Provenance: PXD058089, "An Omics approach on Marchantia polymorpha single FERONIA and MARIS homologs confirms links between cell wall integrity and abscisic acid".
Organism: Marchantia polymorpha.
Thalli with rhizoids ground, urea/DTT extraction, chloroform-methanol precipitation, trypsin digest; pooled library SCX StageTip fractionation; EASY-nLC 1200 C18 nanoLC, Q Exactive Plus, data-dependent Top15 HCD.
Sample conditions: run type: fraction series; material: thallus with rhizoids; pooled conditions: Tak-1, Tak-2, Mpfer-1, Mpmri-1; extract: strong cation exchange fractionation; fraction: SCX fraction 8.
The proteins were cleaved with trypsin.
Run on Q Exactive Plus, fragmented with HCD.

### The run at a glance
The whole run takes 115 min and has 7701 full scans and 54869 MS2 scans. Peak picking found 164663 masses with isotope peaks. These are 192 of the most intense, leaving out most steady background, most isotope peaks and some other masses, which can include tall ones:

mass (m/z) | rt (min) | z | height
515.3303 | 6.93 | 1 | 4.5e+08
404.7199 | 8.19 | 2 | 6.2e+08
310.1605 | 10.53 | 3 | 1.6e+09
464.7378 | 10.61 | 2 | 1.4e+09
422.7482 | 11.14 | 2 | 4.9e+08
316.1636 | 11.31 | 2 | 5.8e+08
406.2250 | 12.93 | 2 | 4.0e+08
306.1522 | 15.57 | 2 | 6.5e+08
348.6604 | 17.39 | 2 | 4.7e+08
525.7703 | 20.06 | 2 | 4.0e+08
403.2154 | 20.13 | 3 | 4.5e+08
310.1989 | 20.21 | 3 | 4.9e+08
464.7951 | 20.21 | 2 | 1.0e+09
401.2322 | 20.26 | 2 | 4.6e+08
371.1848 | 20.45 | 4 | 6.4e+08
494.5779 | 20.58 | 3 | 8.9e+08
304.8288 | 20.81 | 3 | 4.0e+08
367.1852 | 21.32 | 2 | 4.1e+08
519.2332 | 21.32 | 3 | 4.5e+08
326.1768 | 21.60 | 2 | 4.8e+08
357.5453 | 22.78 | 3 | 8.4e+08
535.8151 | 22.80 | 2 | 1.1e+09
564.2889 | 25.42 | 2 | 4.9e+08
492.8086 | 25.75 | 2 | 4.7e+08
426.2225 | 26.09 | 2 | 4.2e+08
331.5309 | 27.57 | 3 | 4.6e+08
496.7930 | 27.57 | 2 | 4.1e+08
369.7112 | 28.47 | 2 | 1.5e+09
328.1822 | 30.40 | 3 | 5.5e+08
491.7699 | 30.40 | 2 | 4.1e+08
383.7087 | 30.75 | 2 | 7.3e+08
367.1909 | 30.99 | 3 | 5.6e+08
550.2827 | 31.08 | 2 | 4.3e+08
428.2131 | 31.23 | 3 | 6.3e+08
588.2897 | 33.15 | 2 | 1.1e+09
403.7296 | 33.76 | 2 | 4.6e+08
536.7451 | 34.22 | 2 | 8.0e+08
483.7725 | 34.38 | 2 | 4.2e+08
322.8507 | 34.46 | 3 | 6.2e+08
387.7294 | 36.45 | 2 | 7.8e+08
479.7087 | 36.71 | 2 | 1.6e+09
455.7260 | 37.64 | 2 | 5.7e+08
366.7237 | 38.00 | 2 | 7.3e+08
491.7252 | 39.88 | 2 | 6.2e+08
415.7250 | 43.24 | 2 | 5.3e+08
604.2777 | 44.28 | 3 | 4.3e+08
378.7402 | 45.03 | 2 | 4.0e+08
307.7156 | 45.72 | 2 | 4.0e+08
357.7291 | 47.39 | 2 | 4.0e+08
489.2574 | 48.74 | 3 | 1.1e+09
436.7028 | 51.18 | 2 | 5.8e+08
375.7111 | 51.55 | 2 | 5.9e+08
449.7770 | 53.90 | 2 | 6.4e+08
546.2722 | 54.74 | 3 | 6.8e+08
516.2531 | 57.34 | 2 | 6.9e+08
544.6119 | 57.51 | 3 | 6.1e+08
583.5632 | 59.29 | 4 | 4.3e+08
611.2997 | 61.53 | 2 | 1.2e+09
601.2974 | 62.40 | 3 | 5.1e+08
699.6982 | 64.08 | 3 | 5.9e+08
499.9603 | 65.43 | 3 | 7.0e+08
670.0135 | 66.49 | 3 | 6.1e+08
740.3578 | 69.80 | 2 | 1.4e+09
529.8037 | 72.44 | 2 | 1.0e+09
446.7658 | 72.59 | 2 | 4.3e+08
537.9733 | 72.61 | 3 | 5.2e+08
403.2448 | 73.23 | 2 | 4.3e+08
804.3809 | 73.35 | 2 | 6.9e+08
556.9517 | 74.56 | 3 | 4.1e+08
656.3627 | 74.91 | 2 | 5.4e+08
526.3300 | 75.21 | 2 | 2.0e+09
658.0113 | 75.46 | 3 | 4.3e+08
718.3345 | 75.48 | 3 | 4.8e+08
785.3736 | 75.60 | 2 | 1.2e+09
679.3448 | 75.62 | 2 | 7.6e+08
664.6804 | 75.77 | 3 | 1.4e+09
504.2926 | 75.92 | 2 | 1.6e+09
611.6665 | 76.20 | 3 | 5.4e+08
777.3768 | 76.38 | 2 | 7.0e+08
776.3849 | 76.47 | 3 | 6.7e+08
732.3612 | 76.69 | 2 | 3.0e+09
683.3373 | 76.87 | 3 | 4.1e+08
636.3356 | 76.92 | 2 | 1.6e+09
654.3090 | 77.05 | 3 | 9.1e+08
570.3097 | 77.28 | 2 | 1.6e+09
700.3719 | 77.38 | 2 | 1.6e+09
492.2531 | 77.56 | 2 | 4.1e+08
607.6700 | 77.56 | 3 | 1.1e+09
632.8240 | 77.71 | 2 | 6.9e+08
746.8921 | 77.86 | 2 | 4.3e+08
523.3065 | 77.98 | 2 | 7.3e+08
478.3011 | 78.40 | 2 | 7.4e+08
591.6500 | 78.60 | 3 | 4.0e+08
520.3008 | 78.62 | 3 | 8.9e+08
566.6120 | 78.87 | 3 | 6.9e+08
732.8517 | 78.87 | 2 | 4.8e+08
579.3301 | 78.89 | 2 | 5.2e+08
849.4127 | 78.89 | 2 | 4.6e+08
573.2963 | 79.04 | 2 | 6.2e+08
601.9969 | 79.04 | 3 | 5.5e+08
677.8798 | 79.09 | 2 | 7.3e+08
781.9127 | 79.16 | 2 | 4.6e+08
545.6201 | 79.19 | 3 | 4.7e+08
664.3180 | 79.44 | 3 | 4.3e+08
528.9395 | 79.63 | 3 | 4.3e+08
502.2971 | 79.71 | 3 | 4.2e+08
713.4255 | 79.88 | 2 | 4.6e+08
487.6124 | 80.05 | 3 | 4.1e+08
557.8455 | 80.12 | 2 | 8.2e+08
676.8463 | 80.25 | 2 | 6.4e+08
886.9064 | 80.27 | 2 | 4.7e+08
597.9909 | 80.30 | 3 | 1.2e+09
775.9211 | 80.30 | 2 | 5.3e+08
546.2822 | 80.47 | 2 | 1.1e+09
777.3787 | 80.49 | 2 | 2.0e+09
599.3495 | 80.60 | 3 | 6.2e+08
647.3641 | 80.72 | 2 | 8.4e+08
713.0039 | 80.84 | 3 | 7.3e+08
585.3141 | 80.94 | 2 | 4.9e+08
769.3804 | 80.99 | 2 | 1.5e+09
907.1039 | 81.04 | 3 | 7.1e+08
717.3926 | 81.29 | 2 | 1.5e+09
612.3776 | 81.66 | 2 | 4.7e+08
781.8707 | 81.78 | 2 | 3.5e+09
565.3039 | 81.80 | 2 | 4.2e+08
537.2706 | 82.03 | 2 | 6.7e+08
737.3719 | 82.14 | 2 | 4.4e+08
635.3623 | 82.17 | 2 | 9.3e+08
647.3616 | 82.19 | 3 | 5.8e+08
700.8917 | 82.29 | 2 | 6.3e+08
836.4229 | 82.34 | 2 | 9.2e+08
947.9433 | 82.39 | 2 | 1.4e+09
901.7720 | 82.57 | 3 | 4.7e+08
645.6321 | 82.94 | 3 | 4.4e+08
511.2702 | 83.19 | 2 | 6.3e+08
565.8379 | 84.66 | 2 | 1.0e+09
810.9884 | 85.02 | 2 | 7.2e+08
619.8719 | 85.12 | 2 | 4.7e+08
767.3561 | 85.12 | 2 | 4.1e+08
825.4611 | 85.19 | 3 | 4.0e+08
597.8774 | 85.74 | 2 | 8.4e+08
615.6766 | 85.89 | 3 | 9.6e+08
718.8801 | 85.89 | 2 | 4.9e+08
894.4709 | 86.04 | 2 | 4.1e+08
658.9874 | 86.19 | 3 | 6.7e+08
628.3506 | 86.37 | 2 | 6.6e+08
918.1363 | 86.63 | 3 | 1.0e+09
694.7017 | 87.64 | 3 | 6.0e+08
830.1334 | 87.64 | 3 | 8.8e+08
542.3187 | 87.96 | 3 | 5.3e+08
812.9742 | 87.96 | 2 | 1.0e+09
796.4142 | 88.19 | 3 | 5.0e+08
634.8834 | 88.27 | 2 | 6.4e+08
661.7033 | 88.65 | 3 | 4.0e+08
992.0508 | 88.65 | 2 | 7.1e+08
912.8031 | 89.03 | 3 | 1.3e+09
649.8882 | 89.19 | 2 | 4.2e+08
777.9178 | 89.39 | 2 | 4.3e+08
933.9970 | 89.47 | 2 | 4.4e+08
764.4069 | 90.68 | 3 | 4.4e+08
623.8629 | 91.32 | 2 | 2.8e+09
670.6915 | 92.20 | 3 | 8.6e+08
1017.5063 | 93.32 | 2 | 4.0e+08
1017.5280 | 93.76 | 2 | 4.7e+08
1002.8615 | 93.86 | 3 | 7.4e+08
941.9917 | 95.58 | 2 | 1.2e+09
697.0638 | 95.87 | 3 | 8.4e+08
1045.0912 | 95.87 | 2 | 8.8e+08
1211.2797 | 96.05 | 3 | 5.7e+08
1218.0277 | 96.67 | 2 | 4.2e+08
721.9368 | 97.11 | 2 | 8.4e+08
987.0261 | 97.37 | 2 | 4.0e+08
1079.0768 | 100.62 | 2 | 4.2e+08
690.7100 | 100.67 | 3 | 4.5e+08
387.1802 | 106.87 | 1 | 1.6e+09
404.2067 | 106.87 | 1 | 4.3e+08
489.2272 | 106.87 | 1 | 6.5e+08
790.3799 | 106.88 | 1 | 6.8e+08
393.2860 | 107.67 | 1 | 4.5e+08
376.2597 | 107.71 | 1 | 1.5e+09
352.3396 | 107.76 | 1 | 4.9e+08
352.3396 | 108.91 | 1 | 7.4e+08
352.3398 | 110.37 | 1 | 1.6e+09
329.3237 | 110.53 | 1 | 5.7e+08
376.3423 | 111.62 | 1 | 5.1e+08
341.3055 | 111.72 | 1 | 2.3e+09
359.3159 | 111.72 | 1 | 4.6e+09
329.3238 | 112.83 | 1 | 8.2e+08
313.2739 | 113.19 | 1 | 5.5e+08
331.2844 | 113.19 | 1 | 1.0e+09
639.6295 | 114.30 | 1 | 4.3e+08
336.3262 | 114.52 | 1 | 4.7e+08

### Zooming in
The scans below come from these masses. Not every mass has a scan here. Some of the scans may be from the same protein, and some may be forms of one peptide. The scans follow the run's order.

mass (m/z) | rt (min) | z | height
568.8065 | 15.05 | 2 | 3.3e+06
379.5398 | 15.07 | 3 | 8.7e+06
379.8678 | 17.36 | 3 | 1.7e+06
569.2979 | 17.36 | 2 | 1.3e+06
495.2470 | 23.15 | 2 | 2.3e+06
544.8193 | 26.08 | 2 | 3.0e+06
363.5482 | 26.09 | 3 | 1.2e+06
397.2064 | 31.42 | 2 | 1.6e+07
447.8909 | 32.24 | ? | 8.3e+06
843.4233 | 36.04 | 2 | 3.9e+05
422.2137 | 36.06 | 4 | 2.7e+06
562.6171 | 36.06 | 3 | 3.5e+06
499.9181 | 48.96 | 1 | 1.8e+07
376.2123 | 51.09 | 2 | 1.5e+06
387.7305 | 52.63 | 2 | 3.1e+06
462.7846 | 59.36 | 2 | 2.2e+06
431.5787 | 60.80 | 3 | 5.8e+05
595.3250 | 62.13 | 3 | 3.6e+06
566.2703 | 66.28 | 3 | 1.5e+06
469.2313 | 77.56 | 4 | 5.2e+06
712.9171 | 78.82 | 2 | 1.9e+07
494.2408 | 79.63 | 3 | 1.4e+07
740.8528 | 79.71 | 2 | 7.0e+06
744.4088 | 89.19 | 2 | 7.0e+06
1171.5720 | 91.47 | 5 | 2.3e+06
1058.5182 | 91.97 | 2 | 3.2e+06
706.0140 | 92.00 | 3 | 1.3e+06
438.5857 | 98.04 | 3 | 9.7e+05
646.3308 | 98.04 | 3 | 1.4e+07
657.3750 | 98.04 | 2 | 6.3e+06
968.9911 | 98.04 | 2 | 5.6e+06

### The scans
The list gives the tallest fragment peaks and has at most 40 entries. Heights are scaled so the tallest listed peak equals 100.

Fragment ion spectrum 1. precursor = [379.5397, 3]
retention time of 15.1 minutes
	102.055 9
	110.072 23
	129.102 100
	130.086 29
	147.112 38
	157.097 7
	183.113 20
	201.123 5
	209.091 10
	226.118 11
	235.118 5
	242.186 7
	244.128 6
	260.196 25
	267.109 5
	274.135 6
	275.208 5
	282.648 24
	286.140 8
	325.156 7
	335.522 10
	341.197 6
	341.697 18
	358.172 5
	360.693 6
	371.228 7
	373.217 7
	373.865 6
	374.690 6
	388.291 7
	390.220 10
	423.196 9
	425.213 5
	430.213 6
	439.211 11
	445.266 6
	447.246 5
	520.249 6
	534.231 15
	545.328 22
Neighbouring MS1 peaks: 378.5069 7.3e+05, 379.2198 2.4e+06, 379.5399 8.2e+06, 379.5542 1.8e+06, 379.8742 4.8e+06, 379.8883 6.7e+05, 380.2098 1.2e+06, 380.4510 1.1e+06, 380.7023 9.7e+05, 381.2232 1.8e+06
Fragment matches:
mz,ion
147.11,y1
260.20,y2
545.33,y5
341.70,y6++
390.22,y7++
447.25,y8++
341.20,y9+++
244.13,b2
358.17,b3
325.16,b6++
374.69,b7++
439.21,b8++
129.10,y1-H2O
130.09,y1-NH3
242.19,y2-H2O
371.23,y3-H2O
226.12,b2-H2O
373.87,prec-NH3+++
157.10,GV internal
235.12,PH internal
286.14,GVE internal
423.20,HGVE internal
520.25,PHGVE internal
102.06,imm(E)
110.07,imm(H)
Candidates:
- DKNPHGVELK - 0.99

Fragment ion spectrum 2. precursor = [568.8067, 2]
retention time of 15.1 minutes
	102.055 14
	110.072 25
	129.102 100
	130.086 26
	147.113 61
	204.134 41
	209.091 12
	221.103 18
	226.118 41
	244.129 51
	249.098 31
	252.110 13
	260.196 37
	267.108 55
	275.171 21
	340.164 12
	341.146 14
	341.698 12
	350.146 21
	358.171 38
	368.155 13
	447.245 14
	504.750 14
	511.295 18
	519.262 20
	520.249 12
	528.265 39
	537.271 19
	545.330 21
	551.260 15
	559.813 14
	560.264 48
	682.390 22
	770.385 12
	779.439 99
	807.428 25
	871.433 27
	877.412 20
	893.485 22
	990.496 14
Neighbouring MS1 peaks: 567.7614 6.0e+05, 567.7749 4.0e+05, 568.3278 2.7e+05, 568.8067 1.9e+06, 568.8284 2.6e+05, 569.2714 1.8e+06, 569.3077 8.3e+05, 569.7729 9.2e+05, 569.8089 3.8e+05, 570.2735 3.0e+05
Same neutral mass as scan 1, at another charge and at about the same time. Recurring here: that scan's b2, b3, y1, y2, y5, y6++ and y8++.
Fragment matches:
mz,ion
147.11,y1
260.20,y2
545.33,y5
682.39,y6
341.70,y6++
779.44,y7
893.49,y8
447.25,y8++
511.30,y9++
244.13,b2
358.17,b3
877.41,b8
990.50,b9
129.10,y1-H2O
130.09,y1-NH3
226.12,b2-H2O
340.16,b3-H2O
341.15,b3-NH3
520.25,PHGVE internal
102.06,imm(E)
110.07,imm(H)
Candidates:
- DKNPHGVELK - 0.99

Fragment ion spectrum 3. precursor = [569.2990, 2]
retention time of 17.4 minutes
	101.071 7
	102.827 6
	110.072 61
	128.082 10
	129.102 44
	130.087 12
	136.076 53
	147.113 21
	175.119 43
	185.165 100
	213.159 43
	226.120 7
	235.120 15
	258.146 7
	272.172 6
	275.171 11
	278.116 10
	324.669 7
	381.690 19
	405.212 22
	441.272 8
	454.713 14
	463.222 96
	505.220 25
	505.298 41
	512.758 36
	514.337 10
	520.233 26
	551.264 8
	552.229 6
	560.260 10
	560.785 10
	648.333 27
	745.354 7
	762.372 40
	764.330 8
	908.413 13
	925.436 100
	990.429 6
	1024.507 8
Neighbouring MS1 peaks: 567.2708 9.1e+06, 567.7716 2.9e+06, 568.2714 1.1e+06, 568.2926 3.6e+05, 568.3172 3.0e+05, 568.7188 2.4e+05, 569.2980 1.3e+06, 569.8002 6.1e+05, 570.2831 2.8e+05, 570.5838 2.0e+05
Fragment matches:
mz,ion
175.12,y1
405.21,y3
520.23,y4
648.33,y5
324.67,y5++
762.37,y6
381.69,y6++
925.44,y7
463.22,y7++
1024.51,y8
512.76,y8++
213.16,b2
745.35,y6-NH3
908.41,y7-NH3
454.71,y7-NH3++
185.17,a2
560.79,prec-NH3++
278.12,YN internal
136.08,imm(Y)
Candidates:
- LVYNKDTER - 0.99

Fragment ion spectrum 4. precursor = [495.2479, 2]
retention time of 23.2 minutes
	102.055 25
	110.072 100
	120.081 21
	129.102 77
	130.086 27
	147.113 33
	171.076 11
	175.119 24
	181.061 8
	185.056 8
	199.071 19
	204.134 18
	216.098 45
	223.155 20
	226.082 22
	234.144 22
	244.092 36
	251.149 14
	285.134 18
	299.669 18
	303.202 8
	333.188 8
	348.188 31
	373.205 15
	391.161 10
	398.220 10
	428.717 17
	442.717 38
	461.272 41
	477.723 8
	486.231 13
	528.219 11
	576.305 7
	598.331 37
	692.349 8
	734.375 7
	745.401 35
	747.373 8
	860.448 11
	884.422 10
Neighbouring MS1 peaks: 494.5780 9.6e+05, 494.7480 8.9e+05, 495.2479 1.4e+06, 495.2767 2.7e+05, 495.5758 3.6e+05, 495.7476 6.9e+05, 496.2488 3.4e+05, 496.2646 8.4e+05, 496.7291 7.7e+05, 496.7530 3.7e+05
Fragment matches:
mz,ion
147.11,y1
234.14,y2
348.19,y3
461.27,y4
598.33,y5
299.67,y5++
745.40,y6
373.21,y6++
244.09,b2
391.16,b3
528.22,b4
129.10,y1-H2O
130.09,y1-NH3
428.72,y7-H2O++
226.08,b2-H2O
216.10,a2
486.23,prec-NH3++
223.16,HL-CO internal
251.15,HL internal
285.13,FH internal
398.22,FHL internal
102.06,imm(E)
110.07,imm(H)
120.08,imm(F)
Candidates:
- NEFHLNSK with an M+1 precursor - 0.99

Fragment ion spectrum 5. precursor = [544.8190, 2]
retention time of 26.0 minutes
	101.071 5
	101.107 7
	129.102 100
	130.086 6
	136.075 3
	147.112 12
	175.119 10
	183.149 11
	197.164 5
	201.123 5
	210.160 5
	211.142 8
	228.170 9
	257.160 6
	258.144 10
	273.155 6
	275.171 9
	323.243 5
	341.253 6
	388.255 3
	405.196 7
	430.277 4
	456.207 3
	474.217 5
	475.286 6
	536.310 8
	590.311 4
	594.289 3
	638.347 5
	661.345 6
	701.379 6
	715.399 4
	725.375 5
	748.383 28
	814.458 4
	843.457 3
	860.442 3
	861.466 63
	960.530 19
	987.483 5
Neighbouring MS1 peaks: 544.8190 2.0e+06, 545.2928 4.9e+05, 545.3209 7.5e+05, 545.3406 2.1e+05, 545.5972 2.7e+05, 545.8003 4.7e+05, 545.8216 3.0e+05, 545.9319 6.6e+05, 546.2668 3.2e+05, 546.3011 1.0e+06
Fragment matches:
mz,ion
147.11,y1
275.17,y2
388.26,y3
475.29,y4
590.31,y5
661.35,y6
748.38,y7
861.47,y8
960.53,y9
228.17,b2
341.25,b3
701.38,b7
814.46,b8
129.10,y1-H2O
130.09,y1-NH3
257.16,y2-H2O
258.14,y2-NH3
843.46,y8-H2O
210.16,b2-H2O
211.14,b2-NH3
323.24,b3-H2O
101.11,a1
536.31,prec-NH3++
201.12,IS internal
101.07,imm(Q)
Candidates:
- KVISADSIQK - 0.99

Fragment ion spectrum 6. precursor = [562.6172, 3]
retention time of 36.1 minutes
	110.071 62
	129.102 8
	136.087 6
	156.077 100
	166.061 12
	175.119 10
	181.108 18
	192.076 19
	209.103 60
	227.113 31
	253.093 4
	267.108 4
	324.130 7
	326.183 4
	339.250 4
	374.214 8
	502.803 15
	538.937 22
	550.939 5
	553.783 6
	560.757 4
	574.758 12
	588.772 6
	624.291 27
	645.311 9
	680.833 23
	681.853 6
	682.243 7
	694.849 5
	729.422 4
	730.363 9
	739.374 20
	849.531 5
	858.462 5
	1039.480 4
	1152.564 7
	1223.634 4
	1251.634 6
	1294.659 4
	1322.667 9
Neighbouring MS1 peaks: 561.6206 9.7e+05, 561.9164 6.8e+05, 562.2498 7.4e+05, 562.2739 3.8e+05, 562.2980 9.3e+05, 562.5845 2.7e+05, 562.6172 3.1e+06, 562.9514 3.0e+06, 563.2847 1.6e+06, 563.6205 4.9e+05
Fragment matches:
mz,ion
156.08,y1
227.11,y2
326.18,y3
502.80,y9++
681.85,y12++
739.37,y13++
538.94,y14+++
209.10,b2
324.13,b3
682.24,b6
574.76,b10++
624.29,b11++
680.83,b12++
730.36,b13++
181.11,a2
253.09,HD internal
110.07,imm(H)
Candidates:
- AHDENDNRPVVLVAH - 0.99

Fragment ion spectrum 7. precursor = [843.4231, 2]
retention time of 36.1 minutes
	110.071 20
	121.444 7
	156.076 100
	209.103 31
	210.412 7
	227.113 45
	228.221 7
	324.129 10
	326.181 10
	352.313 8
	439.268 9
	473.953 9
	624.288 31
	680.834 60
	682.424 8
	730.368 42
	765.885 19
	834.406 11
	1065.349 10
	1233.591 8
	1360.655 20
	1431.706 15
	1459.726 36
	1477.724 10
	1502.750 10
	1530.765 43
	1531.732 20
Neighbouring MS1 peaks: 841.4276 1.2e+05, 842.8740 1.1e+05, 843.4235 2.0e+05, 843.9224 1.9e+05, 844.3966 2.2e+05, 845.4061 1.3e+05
The same neutral mass as scan 6, at another charge and at about the same time. Recurring here: that scan's b2, b3, b11++, b12++, b13++, y1, y2 and y3.
Fragment matches:
mz,ion
156.08,y1
227.11,y2
326.18,y3
439.27,y4
1477.72,y13
209.10,b2
324.13,b3
624.29,b11++
1360.66,b12
680.83,b12++
1459.73,b13
730.37,b13++
1530.77,b14
765.89,b14++
834.41,prec-H2O++
110.07,imm(H)
Candidates:
- AHDENDNRPVVLVAH - 0.90

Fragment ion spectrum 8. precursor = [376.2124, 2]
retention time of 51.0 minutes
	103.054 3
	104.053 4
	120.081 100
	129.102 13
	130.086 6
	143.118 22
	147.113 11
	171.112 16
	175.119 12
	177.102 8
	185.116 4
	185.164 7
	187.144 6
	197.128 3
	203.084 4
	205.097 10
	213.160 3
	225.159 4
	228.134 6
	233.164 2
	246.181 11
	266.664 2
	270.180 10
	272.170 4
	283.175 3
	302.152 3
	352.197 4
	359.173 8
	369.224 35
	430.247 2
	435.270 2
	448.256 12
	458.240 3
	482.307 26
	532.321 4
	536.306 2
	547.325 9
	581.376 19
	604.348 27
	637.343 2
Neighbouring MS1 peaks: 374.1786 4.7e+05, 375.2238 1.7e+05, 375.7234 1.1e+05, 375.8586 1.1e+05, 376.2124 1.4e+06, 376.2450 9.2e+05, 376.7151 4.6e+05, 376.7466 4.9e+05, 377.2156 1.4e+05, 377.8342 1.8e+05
Fragment matches:
mz,ion
147.11,y1
246.18,y2
448.26,y4
547.33,y5
604.35,y6
205.10,b2
129.10,y1-H2O
130.09,y1-NH3
430.25,y4-H2O
177.10,a2
203.08,AM internal
228.13,GVA internal
302.15,VAM internal
359.17,GVAM internal
104.05,imm(M)
120.08,imm(F)
Candidates:
- FGVAMVK - 0.85
Likely co-fragmented peptide: GLVLPPR/2 at m/z 376.24, with b2 171.11, y1 175.12, b3 270.18, y2 272.17, y3 369.22, y4 482.31, y5 581.38

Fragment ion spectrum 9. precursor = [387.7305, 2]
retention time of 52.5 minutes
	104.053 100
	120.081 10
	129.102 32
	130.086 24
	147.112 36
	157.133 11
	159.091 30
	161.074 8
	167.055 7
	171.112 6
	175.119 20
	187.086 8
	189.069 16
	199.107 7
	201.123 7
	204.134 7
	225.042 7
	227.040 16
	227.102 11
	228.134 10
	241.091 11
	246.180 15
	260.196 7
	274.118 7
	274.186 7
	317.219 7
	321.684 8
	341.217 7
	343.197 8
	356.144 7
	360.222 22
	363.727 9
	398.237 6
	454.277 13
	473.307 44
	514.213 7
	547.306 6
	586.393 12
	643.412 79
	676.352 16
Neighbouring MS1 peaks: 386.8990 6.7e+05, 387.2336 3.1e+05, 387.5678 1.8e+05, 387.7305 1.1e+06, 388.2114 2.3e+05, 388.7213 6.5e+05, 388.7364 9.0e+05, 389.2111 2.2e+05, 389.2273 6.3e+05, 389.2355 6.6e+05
Fragment matches:
mz,ion
147.11,y1
246.18,y2
360.22,y3
473.31,y4
586.39,y5
643.41,y6
189.07,b2
129.10,y1-H2O
130.09,y1-NH3
343.20,y3-NH3
161.07,a2
171.11,GL internal
228.13,IN internal
341.22,LIN internal
398.24,GLIN internal
104.05,imm(M)
Candidates:
- MGLINVK - 0.99

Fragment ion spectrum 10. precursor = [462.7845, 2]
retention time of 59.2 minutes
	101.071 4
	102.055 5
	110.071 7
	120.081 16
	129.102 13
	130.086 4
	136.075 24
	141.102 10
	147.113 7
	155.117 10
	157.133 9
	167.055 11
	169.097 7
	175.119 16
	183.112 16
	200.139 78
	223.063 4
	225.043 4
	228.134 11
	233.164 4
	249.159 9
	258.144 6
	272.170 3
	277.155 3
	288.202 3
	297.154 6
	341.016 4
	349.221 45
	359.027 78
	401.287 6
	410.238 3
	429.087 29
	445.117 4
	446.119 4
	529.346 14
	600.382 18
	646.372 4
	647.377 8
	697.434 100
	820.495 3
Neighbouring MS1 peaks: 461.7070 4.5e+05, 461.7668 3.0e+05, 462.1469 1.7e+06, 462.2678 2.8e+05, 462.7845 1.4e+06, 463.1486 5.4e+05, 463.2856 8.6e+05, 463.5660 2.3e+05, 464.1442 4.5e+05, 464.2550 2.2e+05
Fragment matches:
mz,ion
175.12,y1
288.20,y2
401.29,y3
529.35,y4
600.38,y5
697.43,y6
349.22,y6++
228.13,b2
200.14,a2
141.10,PA-CO internal
169.10,PA internal
297.15,PAQ internal
410.24,LPAQ internal
101.07,imm(Q)
Candidates:
- NLPAQLIR - 0.99

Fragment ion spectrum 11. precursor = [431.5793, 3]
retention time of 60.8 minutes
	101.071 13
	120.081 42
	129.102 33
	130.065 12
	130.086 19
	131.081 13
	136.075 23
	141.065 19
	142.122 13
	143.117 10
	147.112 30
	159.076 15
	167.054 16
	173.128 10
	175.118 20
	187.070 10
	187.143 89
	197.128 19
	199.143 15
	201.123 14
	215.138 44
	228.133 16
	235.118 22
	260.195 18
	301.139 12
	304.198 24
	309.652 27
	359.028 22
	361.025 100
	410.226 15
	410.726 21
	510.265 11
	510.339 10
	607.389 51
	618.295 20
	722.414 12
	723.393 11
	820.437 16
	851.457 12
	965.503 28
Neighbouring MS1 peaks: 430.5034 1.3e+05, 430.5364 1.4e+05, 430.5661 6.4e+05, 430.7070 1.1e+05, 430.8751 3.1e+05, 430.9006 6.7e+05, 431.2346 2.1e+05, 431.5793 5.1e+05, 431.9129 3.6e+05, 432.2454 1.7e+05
Fragment matches:
mz,ion
147.11,y1
260.20,y2
187.14,y3++
510.34,y4
607.39,y5
304.20,y5++
722.41,y6
851.46,y7
965.50,y8
215.14,b2
129.10,y1-H2O
130.09,y1-NH3
197.13,b2-H2O
Candidates:
- ITLNEDPHILK - 0.99

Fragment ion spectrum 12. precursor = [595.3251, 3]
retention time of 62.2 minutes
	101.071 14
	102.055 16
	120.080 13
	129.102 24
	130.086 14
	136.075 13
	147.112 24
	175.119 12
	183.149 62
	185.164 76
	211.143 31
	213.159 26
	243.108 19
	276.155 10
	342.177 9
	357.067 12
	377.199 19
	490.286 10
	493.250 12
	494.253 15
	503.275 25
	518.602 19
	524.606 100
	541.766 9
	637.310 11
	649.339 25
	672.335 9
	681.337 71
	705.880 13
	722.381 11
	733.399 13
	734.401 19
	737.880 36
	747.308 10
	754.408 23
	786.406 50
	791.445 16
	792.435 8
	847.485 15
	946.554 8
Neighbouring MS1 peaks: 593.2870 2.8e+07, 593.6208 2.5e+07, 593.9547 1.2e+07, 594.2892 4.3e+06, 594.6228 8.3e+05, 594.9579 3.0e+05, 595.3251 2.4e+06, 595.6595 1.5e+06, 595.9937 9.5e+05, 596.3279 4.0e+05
Fragment matches:
mz,ion
147.11,y1
276.16,y2
377.20,y3
490.29,y4
791.45,y7
681.34,y12++
737.88,y13++
786.41,y14++
524.61,y14+++
213.16,b2
129.10,y1-H2O
130.09,y1-NH3
637.31,y11-NH3++
649.34,y12-CH4SO++
672.34,y12-H2O++
705.88,y13-CH4SO++
754.41,y14-CH4SO++
185.16,a2
183.15,PL-CO internal
211.14,PL internal
101.07,imm(Q)
102.06,imm(E)
Candidates:
- LVPLAQM[+15.9949]SHSTILTEK - 0.99

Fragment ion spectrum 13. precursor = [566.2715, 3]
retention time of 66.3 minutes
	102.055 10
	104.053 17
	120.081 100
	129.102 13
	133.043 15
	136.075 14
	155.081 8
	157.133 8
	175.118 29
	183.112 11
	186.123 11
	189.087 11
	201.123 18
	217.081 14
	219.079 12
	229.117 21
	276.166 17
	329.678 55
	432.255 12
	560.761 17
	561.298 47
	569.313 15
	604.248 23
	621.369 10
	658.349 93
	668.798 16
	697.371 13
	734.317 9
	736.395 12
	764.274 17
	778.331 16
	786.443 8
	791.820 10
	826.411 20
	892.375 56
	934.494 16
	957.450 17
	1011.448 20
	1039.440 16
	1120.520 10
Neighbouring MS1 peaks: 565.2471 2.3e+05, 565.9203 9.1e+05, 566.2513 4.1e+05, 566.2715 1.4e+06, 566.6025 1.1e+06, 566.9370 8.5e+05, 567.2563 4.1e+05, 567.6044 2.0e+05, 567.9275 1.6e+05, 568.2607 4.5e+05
Fragment matches:
mz,ion
175.12,y1
276.17,y2
561.30,y5
658.35,y6
329.68,y6++
217.08,b2
778.33,b6
892.38,b7
1039.44,b8
189.09,a2
1011.45,a8
155.08,PG internal
102.06,imm(E)
120.08,imm(F)
Candidates:
- DTERFENFPGVETR - 0.99
Likely co-fragmented peptide: IDMSEYMEQHSVAR/3 at m/z 565.92, with b2 229.12, y4 432.26, y5 569.31, y6 697.37, y7 826.41, y8 957.45, y9 1120.52

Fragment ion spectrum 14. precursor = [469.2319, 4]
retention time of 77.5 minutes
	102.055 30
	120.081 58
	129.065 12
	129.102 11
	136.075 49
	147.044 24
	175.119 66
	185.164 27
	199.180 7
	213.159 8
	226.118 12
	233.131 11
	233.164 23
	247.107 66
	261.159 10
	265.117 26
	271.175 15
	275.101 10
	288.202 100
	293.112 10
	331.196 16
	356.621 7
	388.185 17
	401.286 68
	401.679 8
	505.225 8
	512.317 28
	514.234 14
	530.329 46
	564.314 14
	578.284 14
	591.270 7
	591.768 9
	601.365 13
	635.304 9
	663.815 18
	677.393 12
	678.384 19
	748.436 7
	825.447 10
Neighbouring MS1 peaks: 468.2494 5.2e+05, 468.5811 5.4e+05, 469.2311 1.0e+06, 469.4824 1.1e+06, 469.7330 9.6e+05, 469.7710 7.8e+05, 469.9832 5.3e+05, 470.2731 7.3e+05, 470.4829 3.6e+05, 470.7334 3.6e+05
Fragment matches: none made
Candidates: unassigned

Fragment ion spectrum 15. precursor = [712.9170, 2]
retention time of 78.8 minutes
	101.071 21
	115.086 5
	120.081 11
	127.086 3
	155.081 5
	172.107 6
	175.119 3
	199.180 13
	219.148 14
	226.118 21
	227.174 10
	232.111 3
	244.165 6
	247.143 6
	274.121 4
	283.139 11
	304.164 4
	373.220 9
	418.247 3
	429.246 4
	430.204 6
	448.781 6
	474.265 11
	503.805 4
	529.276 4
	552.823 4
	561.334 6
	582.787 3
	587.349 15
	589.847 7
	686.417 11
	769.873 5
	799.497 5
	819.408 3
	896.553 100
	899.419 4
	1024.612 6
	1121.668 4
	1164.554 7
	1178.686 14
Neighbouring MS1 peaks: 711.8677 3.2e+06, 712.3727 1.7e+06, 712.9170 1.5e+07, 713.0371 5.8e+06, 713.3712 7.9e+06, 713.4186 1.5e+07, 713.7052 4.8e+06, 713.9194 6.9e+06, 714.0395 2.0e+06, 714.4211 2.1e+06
Fragment matches:
mz,ion
175.12,y1
373.22,y3
474.27,y4
587.35,y5
686.42,y6
799.50,y7
896.55,y8
448.78,y8++
1024.61,y9
1121.67,y10
561.33,y10++
1178.69,y11
589.85,y11++
247.14,b2
304.16,b3
529.28,b5
503.81,y9-H2O++
552.82,y10-NH3++
219.15,a2
127.09,GP-CO internal
155.08,GP internal
226.12,PQ internal
283.14,GPQ internal
430.20,FGPQ internal
101.07,imm(Q)
120.08,imm(F)
Candidates:
- VFGPQPLVITPTR - 0.99

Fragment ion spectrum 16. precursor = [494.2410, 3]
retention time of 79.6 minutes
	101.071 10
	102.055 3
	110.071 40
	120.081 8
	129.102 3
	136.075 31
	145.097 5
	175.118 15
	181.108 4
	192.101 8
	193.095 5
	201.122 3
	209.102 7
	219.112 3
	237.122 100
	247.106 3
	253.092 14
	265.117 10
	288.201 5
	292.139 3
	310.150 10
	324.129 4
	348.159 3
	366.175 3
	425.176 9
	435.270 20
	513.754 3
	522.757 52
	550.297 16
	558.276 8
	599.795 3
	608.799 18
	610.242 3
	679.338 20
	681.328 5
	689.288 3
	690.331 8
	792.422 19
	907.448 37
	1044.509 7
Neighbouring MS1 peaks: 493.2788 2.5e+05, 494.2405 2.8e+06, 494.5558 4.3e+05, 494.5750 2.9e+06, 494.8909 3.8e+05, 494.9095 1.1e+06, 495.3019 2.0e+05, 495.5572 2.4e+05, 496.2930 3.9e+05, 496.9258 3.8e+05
Fragment matches:
mz,ion
175.12,y1
288.20,y2
435.27,y3
550.30,y4
679.34,y5
792.42,y6
907.45,y7
1044.51,y8
522.76,y8++
558.28,y9++
608.80,y10++
690.33,y11++
265.12,b2
689.29,b6
513.75,y8-H2O++
599.80,y10-H2O++
681.33,y11-H2O++
247.11,b2-H2O
237.12,a2
181.11,AH-CO internal
209.10,AH internal
253.09,HD internal
292.14,TAH-H2O internal
310.15,TAH internal
324.13,AHD internal
366.18,HDI internal
425.18,TAHD internal
102.06,imm(E)
110.07,imm(H)
120.08,imm(F)
136.08,imm(Y)
Candidates:
- TYTAHDIEDFLR - 0.99

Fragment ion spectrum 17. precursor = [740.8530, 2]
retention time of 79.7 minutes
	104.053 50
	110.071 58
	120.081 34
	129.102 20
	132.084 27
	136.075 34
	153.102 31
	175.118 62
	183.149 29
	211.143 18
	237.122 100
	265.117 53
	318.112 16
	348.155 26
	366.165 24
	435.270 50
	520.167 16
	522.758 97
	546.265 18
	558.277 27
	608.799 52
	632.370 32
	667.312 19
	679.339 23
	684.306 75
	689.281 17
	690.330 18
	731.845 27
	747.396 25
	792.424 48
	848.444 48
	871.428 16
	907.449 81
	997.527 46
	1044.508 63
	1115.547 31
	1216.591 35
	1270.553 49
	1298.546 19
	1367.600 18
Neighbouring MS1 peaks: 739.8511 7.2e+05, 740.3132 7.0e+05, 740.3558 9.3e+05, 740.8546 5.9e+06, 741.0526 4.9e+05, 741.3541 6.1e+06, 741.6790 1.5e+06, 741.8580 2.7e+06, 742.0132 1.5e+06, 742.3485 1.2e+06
Same neutral mass as scan 16, at another charge and at about the same time. Shared peaks include scan 16's y5, y6, y7, y8, y8++, y9++, y10++ and y11++.
Fragment matches:
mz,ion
175.12,y1
435.27,y3
679.34,y5
792.42,y6
907.45,y7
1044.51,y8
522.76,y8++
1115.55,y9
558.28,y9++
1216.59,y10
608.80,y10++
690.33,y11++
265.12,b2
366.17,b3
689.28,b6
348.16,b3-H2O
237.12,a2
731.85,prec-H2O++
110.07,imm(H)
120.08,imm(F)
136.08,imm(Y)
Candidates:
- TYTAHDIEDFLR - 0.90

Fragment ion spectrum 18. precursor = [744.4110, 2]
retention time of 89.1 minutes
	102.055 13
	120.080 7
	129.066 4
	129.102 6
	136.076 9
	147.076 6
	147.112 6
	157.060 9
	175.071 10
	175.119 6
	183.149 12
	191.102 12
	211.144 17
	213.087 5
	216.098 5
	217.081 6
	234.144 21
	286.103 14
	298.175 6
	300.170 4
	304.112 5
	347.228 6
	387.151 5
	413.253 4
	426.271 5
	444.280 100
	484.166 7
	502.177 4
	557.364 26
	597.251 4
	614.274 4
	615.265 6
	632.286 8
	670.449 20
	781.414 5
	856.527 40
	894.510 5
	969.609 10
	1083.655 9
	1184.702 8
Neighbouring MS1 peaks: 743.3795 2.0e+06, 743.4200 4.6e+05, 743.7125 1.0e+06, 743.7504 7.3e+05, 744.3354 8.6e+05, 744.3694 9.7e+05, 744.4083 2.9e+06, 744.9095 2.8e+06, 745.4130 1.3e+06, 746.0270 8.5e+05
Fragment matches:
mz,ion
147.11,y1
234.14,y2
347.23,y3
444.28,y4
557.36,y5
670.45,y6
856.53,y7
969.61,y8
1083.66,y9
1184.70,y10
175.07,b2
304.11,b3
632.29,b6
129.10,y1-H2O
426.27,y4-H2O
157.06,b2-H2O
286.10,b3-H2O
387.15,b4-H2O
502.18,b5-NH3
614.27,b6-H2O
615.27,b6-NH3
147.08,a2
183.15,LP-CO internal
211.14,LP internal
216.10,TN internal
217.08,SE internal
298.18,PLS internal
300.17,LW internal
413.25,LWL internal
102.06,imm(E)
Candidates:
- SSETNLWLLPLSK - 0.99

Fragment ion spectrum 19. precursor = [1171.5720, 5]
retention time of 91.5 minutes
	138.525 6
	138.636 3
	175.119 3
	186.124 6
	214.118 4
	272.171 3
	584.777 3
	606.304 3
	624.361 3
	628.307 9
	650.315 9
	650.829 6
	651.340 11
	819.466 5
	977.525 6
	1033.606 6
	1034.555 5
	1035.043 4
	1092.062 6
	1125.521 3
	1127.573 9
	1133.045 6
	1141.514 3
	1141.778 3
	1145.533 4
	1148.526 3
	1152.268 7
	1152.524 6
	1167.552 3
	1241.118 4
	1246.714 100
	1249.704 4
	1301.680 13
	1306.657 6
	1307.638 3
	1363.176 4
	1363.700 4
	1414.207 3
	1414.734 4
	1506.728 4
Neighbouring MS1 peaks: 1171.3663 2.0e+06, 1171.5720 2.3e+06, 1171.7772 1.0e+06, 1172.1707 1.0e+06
Fragment matches: none made
Candidates: no confident match

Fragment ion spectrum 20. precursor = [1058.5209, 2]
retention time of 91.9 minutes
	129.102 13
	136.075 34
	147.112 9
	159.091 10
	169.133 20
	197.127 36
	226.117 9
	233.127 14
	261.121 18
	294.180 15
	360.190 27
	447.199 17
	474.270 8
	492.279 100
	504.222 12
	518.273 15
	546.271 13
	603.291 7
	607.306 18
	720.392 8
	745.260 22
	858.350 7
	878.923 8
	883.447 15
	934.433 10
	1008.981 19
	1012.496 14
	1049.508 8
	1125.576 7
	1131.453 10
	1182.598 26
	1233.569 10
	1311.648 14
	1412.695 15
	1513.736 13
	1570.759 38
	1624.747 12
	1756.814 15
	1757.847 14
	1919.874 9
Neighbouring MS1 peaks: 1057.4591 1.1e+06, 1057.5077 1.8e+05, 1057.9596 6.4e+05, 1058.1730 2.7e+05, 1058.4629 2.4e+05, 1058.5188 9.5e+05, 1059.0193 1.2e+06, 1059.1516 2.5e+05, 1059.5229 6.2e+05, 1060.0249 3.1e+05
Fragment matches:
mz,ion
147.11,y1
294.18,y2
492.28,y4
607.31,y5
720.39,y6
883.45,y7
1012.50,y8
1125.58,y9
1182.60,y10
1311.65,y11
1412.70,y12
1513.74,y13
1570.76,y14
878.92,y15++
1008.98,y17++
197.13,b2
360.19,b3
546.27,b4
603.29,b5
934.43,b8
1233.57,b11
1624.75,b14
129.10,y1-H2O
474.27,y4-H2O
169.13,a2
518.27,a4
1049.51,prec-H2O++
233.13,PY-CO internal
261.12,PY internal
447.20,PYW internal
504.22,PYWG internal
136.08,imm(Y)
159.09,imm(W)
Candidates:
- VPYWGTTEGLEYLDPTFK - 0.99

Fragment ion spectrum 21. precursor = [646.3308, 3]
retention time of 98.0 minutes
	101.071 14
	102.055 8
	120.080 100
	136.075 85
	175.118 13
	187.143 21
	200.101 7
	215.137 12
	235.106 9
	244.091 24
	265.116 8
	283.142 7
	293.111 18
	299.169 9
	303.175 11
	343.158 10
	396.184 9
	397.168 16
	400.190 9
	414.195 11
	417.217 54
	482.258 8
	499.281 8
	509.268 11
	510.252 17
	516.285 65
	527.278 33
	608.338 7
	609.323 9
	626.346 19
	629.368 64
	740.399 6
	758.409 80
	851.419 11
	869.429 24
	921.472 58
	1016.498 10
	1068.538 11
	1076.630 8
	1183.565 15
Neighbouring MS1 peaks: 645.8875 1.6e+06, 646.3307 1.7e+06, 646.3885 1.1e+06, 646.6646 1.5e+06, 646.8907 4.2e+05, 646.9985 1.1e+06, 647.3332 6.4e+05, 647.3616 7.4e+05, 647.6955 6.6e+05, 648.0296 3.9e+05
Fragment matches:
mz,ion
175.12,y1
303.18,y2
417.22,y3
516.29,y4
629.37,y5
758.41,y6
921.47,y7
1068.54,y8
1183.57,y9
200.10,b2
299.17,b3
414.20,b4
527.28,b5
626.35,b6
869.43,b8
1016.50,b9
400.19,y3-NH3
740.40,y6-H2O
396.18,b4-H2O
397.17,b4-NH3
509.27,b5-H2O
510.25,b5-NH3
608.34,b6-H2O
609.32,b6-NH3
851.42,b8-H2O
101.07,a1
499.28,a5
244.09,QD internal
265.12,YE-CO internal
293.11,YE internal
343.16,VQD internal
102.06,imm(E)
120.08,imm(F)
136.08,imm(Y)
Candidates:
- QAVDIVQDFYELVNQR - 0.99

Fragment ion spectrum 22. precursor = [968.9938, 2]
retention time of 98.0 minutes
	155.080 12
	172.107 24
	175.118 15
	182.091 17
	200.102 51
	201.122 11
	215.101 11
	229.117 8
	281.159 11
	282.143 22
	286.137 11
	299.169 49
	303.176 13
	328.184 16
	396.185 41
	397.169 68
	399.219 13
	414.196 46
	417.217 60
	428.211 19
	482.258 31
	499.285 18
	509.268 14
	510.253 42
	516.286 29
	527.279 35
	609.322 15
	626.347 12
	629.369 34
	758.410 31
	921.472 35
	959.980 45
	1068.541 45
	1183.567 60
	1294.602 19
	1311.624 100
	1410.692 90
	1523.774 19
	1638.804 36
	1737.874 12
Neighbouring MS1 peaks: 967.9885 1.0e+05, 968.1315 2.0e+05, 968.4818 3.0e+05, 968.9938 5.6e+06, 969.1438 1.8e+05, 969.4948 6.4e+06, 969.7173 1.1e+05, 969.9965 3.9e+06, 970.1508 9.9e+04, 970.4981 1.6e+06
The same neutral mass as scan 21, at another charge and at about the same time. Recurring here: scan 21's y2, y3, y4, y5, y6, y7, y8 and y9.
Fragment matches:
mz,ion
175.12,y1
303.18,y2
417.22,y3
516.29,y4
629.37,y5
758.41,y6
921.47,y7
1068.54,y8
1183.57,y9
1311.62,y10
1410.69,y11
1523.77,y12
1638.80,y13
1737.87,y14
200.10,b2
299.17,b3
414.20,b4
527.28,b5
626.35,b6
1294.60,y10-NH3
182.09,b2-H2O
281.16,b3-H2O
282.14,b3-NH3
396.19,b4-H2O
397.17,b4-NH3
509.27,b5-H2O
510.25,b5-NH3
609.32,b6-NH3
172.11,a2
499.29,a5
959.98,prec-H2O++
201.12,DI-CO internal
215.10,VD internal
229.12,DI internal
286.14,AVD internal
328.18,VDI internal
399.22,AVDI internal
Candidates:
- QAVDIVQDFYELVNQR - 0.99

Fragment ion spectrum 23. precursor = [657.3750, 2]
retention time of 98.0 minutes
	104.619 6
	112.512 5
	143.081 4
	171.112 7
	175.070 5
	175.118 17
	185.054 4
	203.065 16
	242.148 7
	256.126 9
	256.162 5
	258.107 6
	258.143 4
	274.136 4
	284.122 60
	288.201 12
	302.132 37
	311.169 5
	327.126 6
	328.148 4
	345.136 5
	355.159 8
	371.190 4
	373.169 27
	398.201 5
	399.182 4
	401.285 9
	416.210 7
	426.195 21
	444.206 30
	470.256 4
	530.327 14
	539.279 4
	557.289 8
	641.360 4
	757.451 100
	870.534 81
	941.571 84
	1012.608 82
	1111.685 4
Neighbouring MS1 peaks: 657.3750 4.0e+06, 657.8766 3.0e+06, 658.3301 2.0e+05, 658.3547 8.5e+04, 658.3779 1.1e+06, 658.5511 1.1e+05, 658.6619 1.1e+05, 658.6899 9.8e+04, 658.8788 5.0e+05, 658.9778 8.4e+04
Fragment matches:
mz,ion
175.12,y1
288.20,y2
401.29,y3
530.33,y4
757.45,y6
870.53,y7
941.57,y8
1012.61,y9
1111.69,y10
203.07,b2
302.13,b3
373.17,b4
444.21,b5
557.29,b6
641.36,y5-NH3
185.05,b2-H2O
284.12,b3-H2O
355.16,b4-H2O
426.20,b5-H2O
539.28,b6-H2O
175.07,a2
274.14,a3
416.21,a5
143.08,AA internal
171.11,VA internal
242.15,VAA internal
256.16,AAI internal
258.11,QE internal
258.14,SVA internal
371.19,QEI internal
470.26,IVQE internal
Candidates:
- DSVAAIVQEILR - 0.99

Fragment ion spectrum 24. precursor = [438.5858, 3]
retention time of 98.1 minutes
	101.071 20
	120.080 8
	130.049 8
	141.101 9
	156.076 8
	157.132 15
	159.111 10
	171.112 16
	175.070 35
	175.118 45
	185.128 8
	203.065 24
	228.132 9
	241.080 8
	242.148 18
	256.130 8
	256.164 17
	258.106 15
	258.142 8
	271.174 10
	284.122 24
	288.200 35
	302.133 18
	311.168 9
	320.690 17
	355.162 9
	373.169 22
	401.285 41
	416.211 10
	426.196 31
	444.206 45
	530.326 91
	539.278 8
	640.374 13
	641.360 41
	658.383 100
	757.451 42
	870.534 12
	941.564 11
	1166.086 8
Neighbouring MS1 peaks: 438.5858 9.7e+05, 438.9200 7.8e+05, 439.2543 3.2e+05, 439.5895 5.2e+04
Same neutral mass as scan 23, in a different charge state and at about the same time. The peaks in common include scan 23's b5, y1, y2, y3, y4, y6, y7 and y8.
Fragment matches:
mz,ion
175.12,y1
288.20,y2
401.29,y3
530.33,y4
658.38,y5
757.45,y6
870.53,y7
941.56,y8
203.07,b2
302.13,b3
373.17,b4
444.21,b5
271.17,y2-NH3
640.37,y5-H2O
641.36,y5-NH3
320.69,y5-H2O++
284.12,b3-H2O
355.16,b4-H2O
426.20,b5-H2O
539.28,b6-H2O
175.07,a2
416.21,a5
157.13,AI-CO internal
171.11,VA internal
185.13,AI internal
228.13,VQ internal
242.15,VAA internal
256.16,AAI internal
258.11,QE internal
258.14,SVA internal
101.07,imm(Q)
Candidates:
- DSVAAIVQEILR - 0.99

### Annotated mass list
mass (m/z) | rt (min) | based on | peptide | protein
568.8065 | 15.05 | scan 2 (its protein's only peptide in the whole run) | DKNPHGVELK | Uncharacterized protein (A0AAF6APK5) (rests on one peptide)
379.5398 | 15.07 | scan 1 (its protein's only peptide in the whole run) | DKNPHGVELK | Uncharacterized protein (A0AAF6APK5) (rests on one peptide)
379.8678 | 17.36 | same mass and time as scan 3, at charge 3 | LVYNKDTER | Uncharacterized protein (A0A176WCM8)
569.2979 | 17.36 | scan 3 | LVYNKDTER | Uncharacterized protein (A0A176WCM8)
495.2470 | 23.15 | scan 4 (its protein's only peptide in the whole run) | NEFHLNSK with an M+1 precursor | Uncharacterized protein (A0A176WRB7) (rests on one peptide)
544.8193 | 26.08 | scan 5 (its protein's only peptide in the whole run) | KVISADSIQK | Uncharacterized protein (A0A176WRB7) (rests on one peptide)
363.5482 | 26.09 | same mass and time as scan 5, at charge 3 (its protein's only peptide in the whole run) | KVISADSIQK | Uncharacterized protein (A0A176WRB7) (rests on one peptide)
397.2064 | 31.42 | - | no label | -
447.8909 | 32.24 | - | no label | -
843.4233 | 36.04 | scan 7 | AHDENDNRPVVLVAH | Uncharacterized protein (A0A176WCM8)
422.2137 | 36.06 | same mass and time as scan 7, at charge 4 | AHDENDNRPVVLVAH | Uncharacterized protein (A0A176WCM8)
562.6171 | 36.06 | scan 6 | AHDENDNRPVVLVAH | Uncharacterized protein (A0A176WCM8)
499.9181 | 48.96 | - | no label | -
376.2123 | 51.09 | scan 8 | FGVAMVK | Peroxidase (A0A176VG79)
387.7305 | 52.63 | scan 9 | MGLINVK | Peroxidase (A0A176VG79)
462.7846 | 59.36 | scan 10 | NLPAQLIR | Peroxidase (A0A176VG79)
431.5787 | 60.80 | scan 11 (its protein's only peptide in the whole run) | ITLNEDPHILK | Ubiquitin-like domain-containing protein (A0A176VTU4) (rests on one peptide)
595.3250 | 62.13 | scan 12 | LVPLAQM[+15.9949]SHSTILTEK | Uncharacterized protein (A0A176WCM8)
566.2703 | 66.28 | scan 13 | DTERFENFPGVETR | Uncharacterized protein (A0A176WCM8)
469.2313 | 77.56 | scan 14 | no label | -
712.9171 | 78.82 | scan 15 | VFGPQPLVITPTR | Uncharacterized protein (A0A176WCM8)
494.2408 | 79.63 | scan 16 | TYTAHDIEDFLR | Uncharacterized protein (A0A176WCM8)
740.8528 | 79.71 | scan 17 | TYTAHDIEDFLR | Uncharacterized protein (A0A176WCM8)
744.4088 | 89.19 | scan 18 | SSETNLWLLPLSK | Uncharacterized protein (A0A176WCM8)
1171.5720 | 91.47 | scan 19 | no label | -
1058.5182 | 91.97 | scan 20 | VPYWGTTEGLEYLDPTFK | Uncharacterized protein (A0A176WCM8)
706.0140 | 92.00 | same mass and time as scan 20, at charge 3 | VPYWGTTEGLEYLDPTFK | Uncharacterized protein (A0A176WCM8)
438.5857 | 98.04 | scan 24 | DSVAAIVQEILR | Uncharacterized protein (A0A176WCM8)
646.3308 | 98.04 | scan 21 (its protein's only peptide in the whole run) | QAVDIVQDFYELVNQR | SnoaL-like domain-containing protein (A0AAF6B758) (rests on one peptide)
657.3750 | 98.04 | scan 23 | DSVAAIVQEILR | Uncharacterized protein (A0A176WCM8)
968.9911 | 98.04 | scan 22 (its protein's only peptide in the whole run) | QAVDIVQDFYELVNQR | SnoaL-like domain-containing protein (A0AAF6B758) (rests on one peptide)

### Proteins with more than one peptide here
- Scans 3, 6, 7, 12, 13, 15, 16, 17, 18, 20, 23 and 24: 9 peptides of Uncharacterized protein (AXG93_3483s1150, A0A176WCM8). These scans cover residues 129-165, 222-236, 301-338 and 426-453 of its 473 residues.
- Scans 4 and 5: 2 peptides of Uncharacterized protein (AXG93_1154s1320, A0A176WRB7). These scans cover residues 36-43 and 181-190 of its 218 residues.
- Scans 8, 9 and 10: 3 peptides of Peroxidase (AXG93_1130s1730, A0A176VG79). These scans cover residues 66-73 and 311-324 of its 338 residues.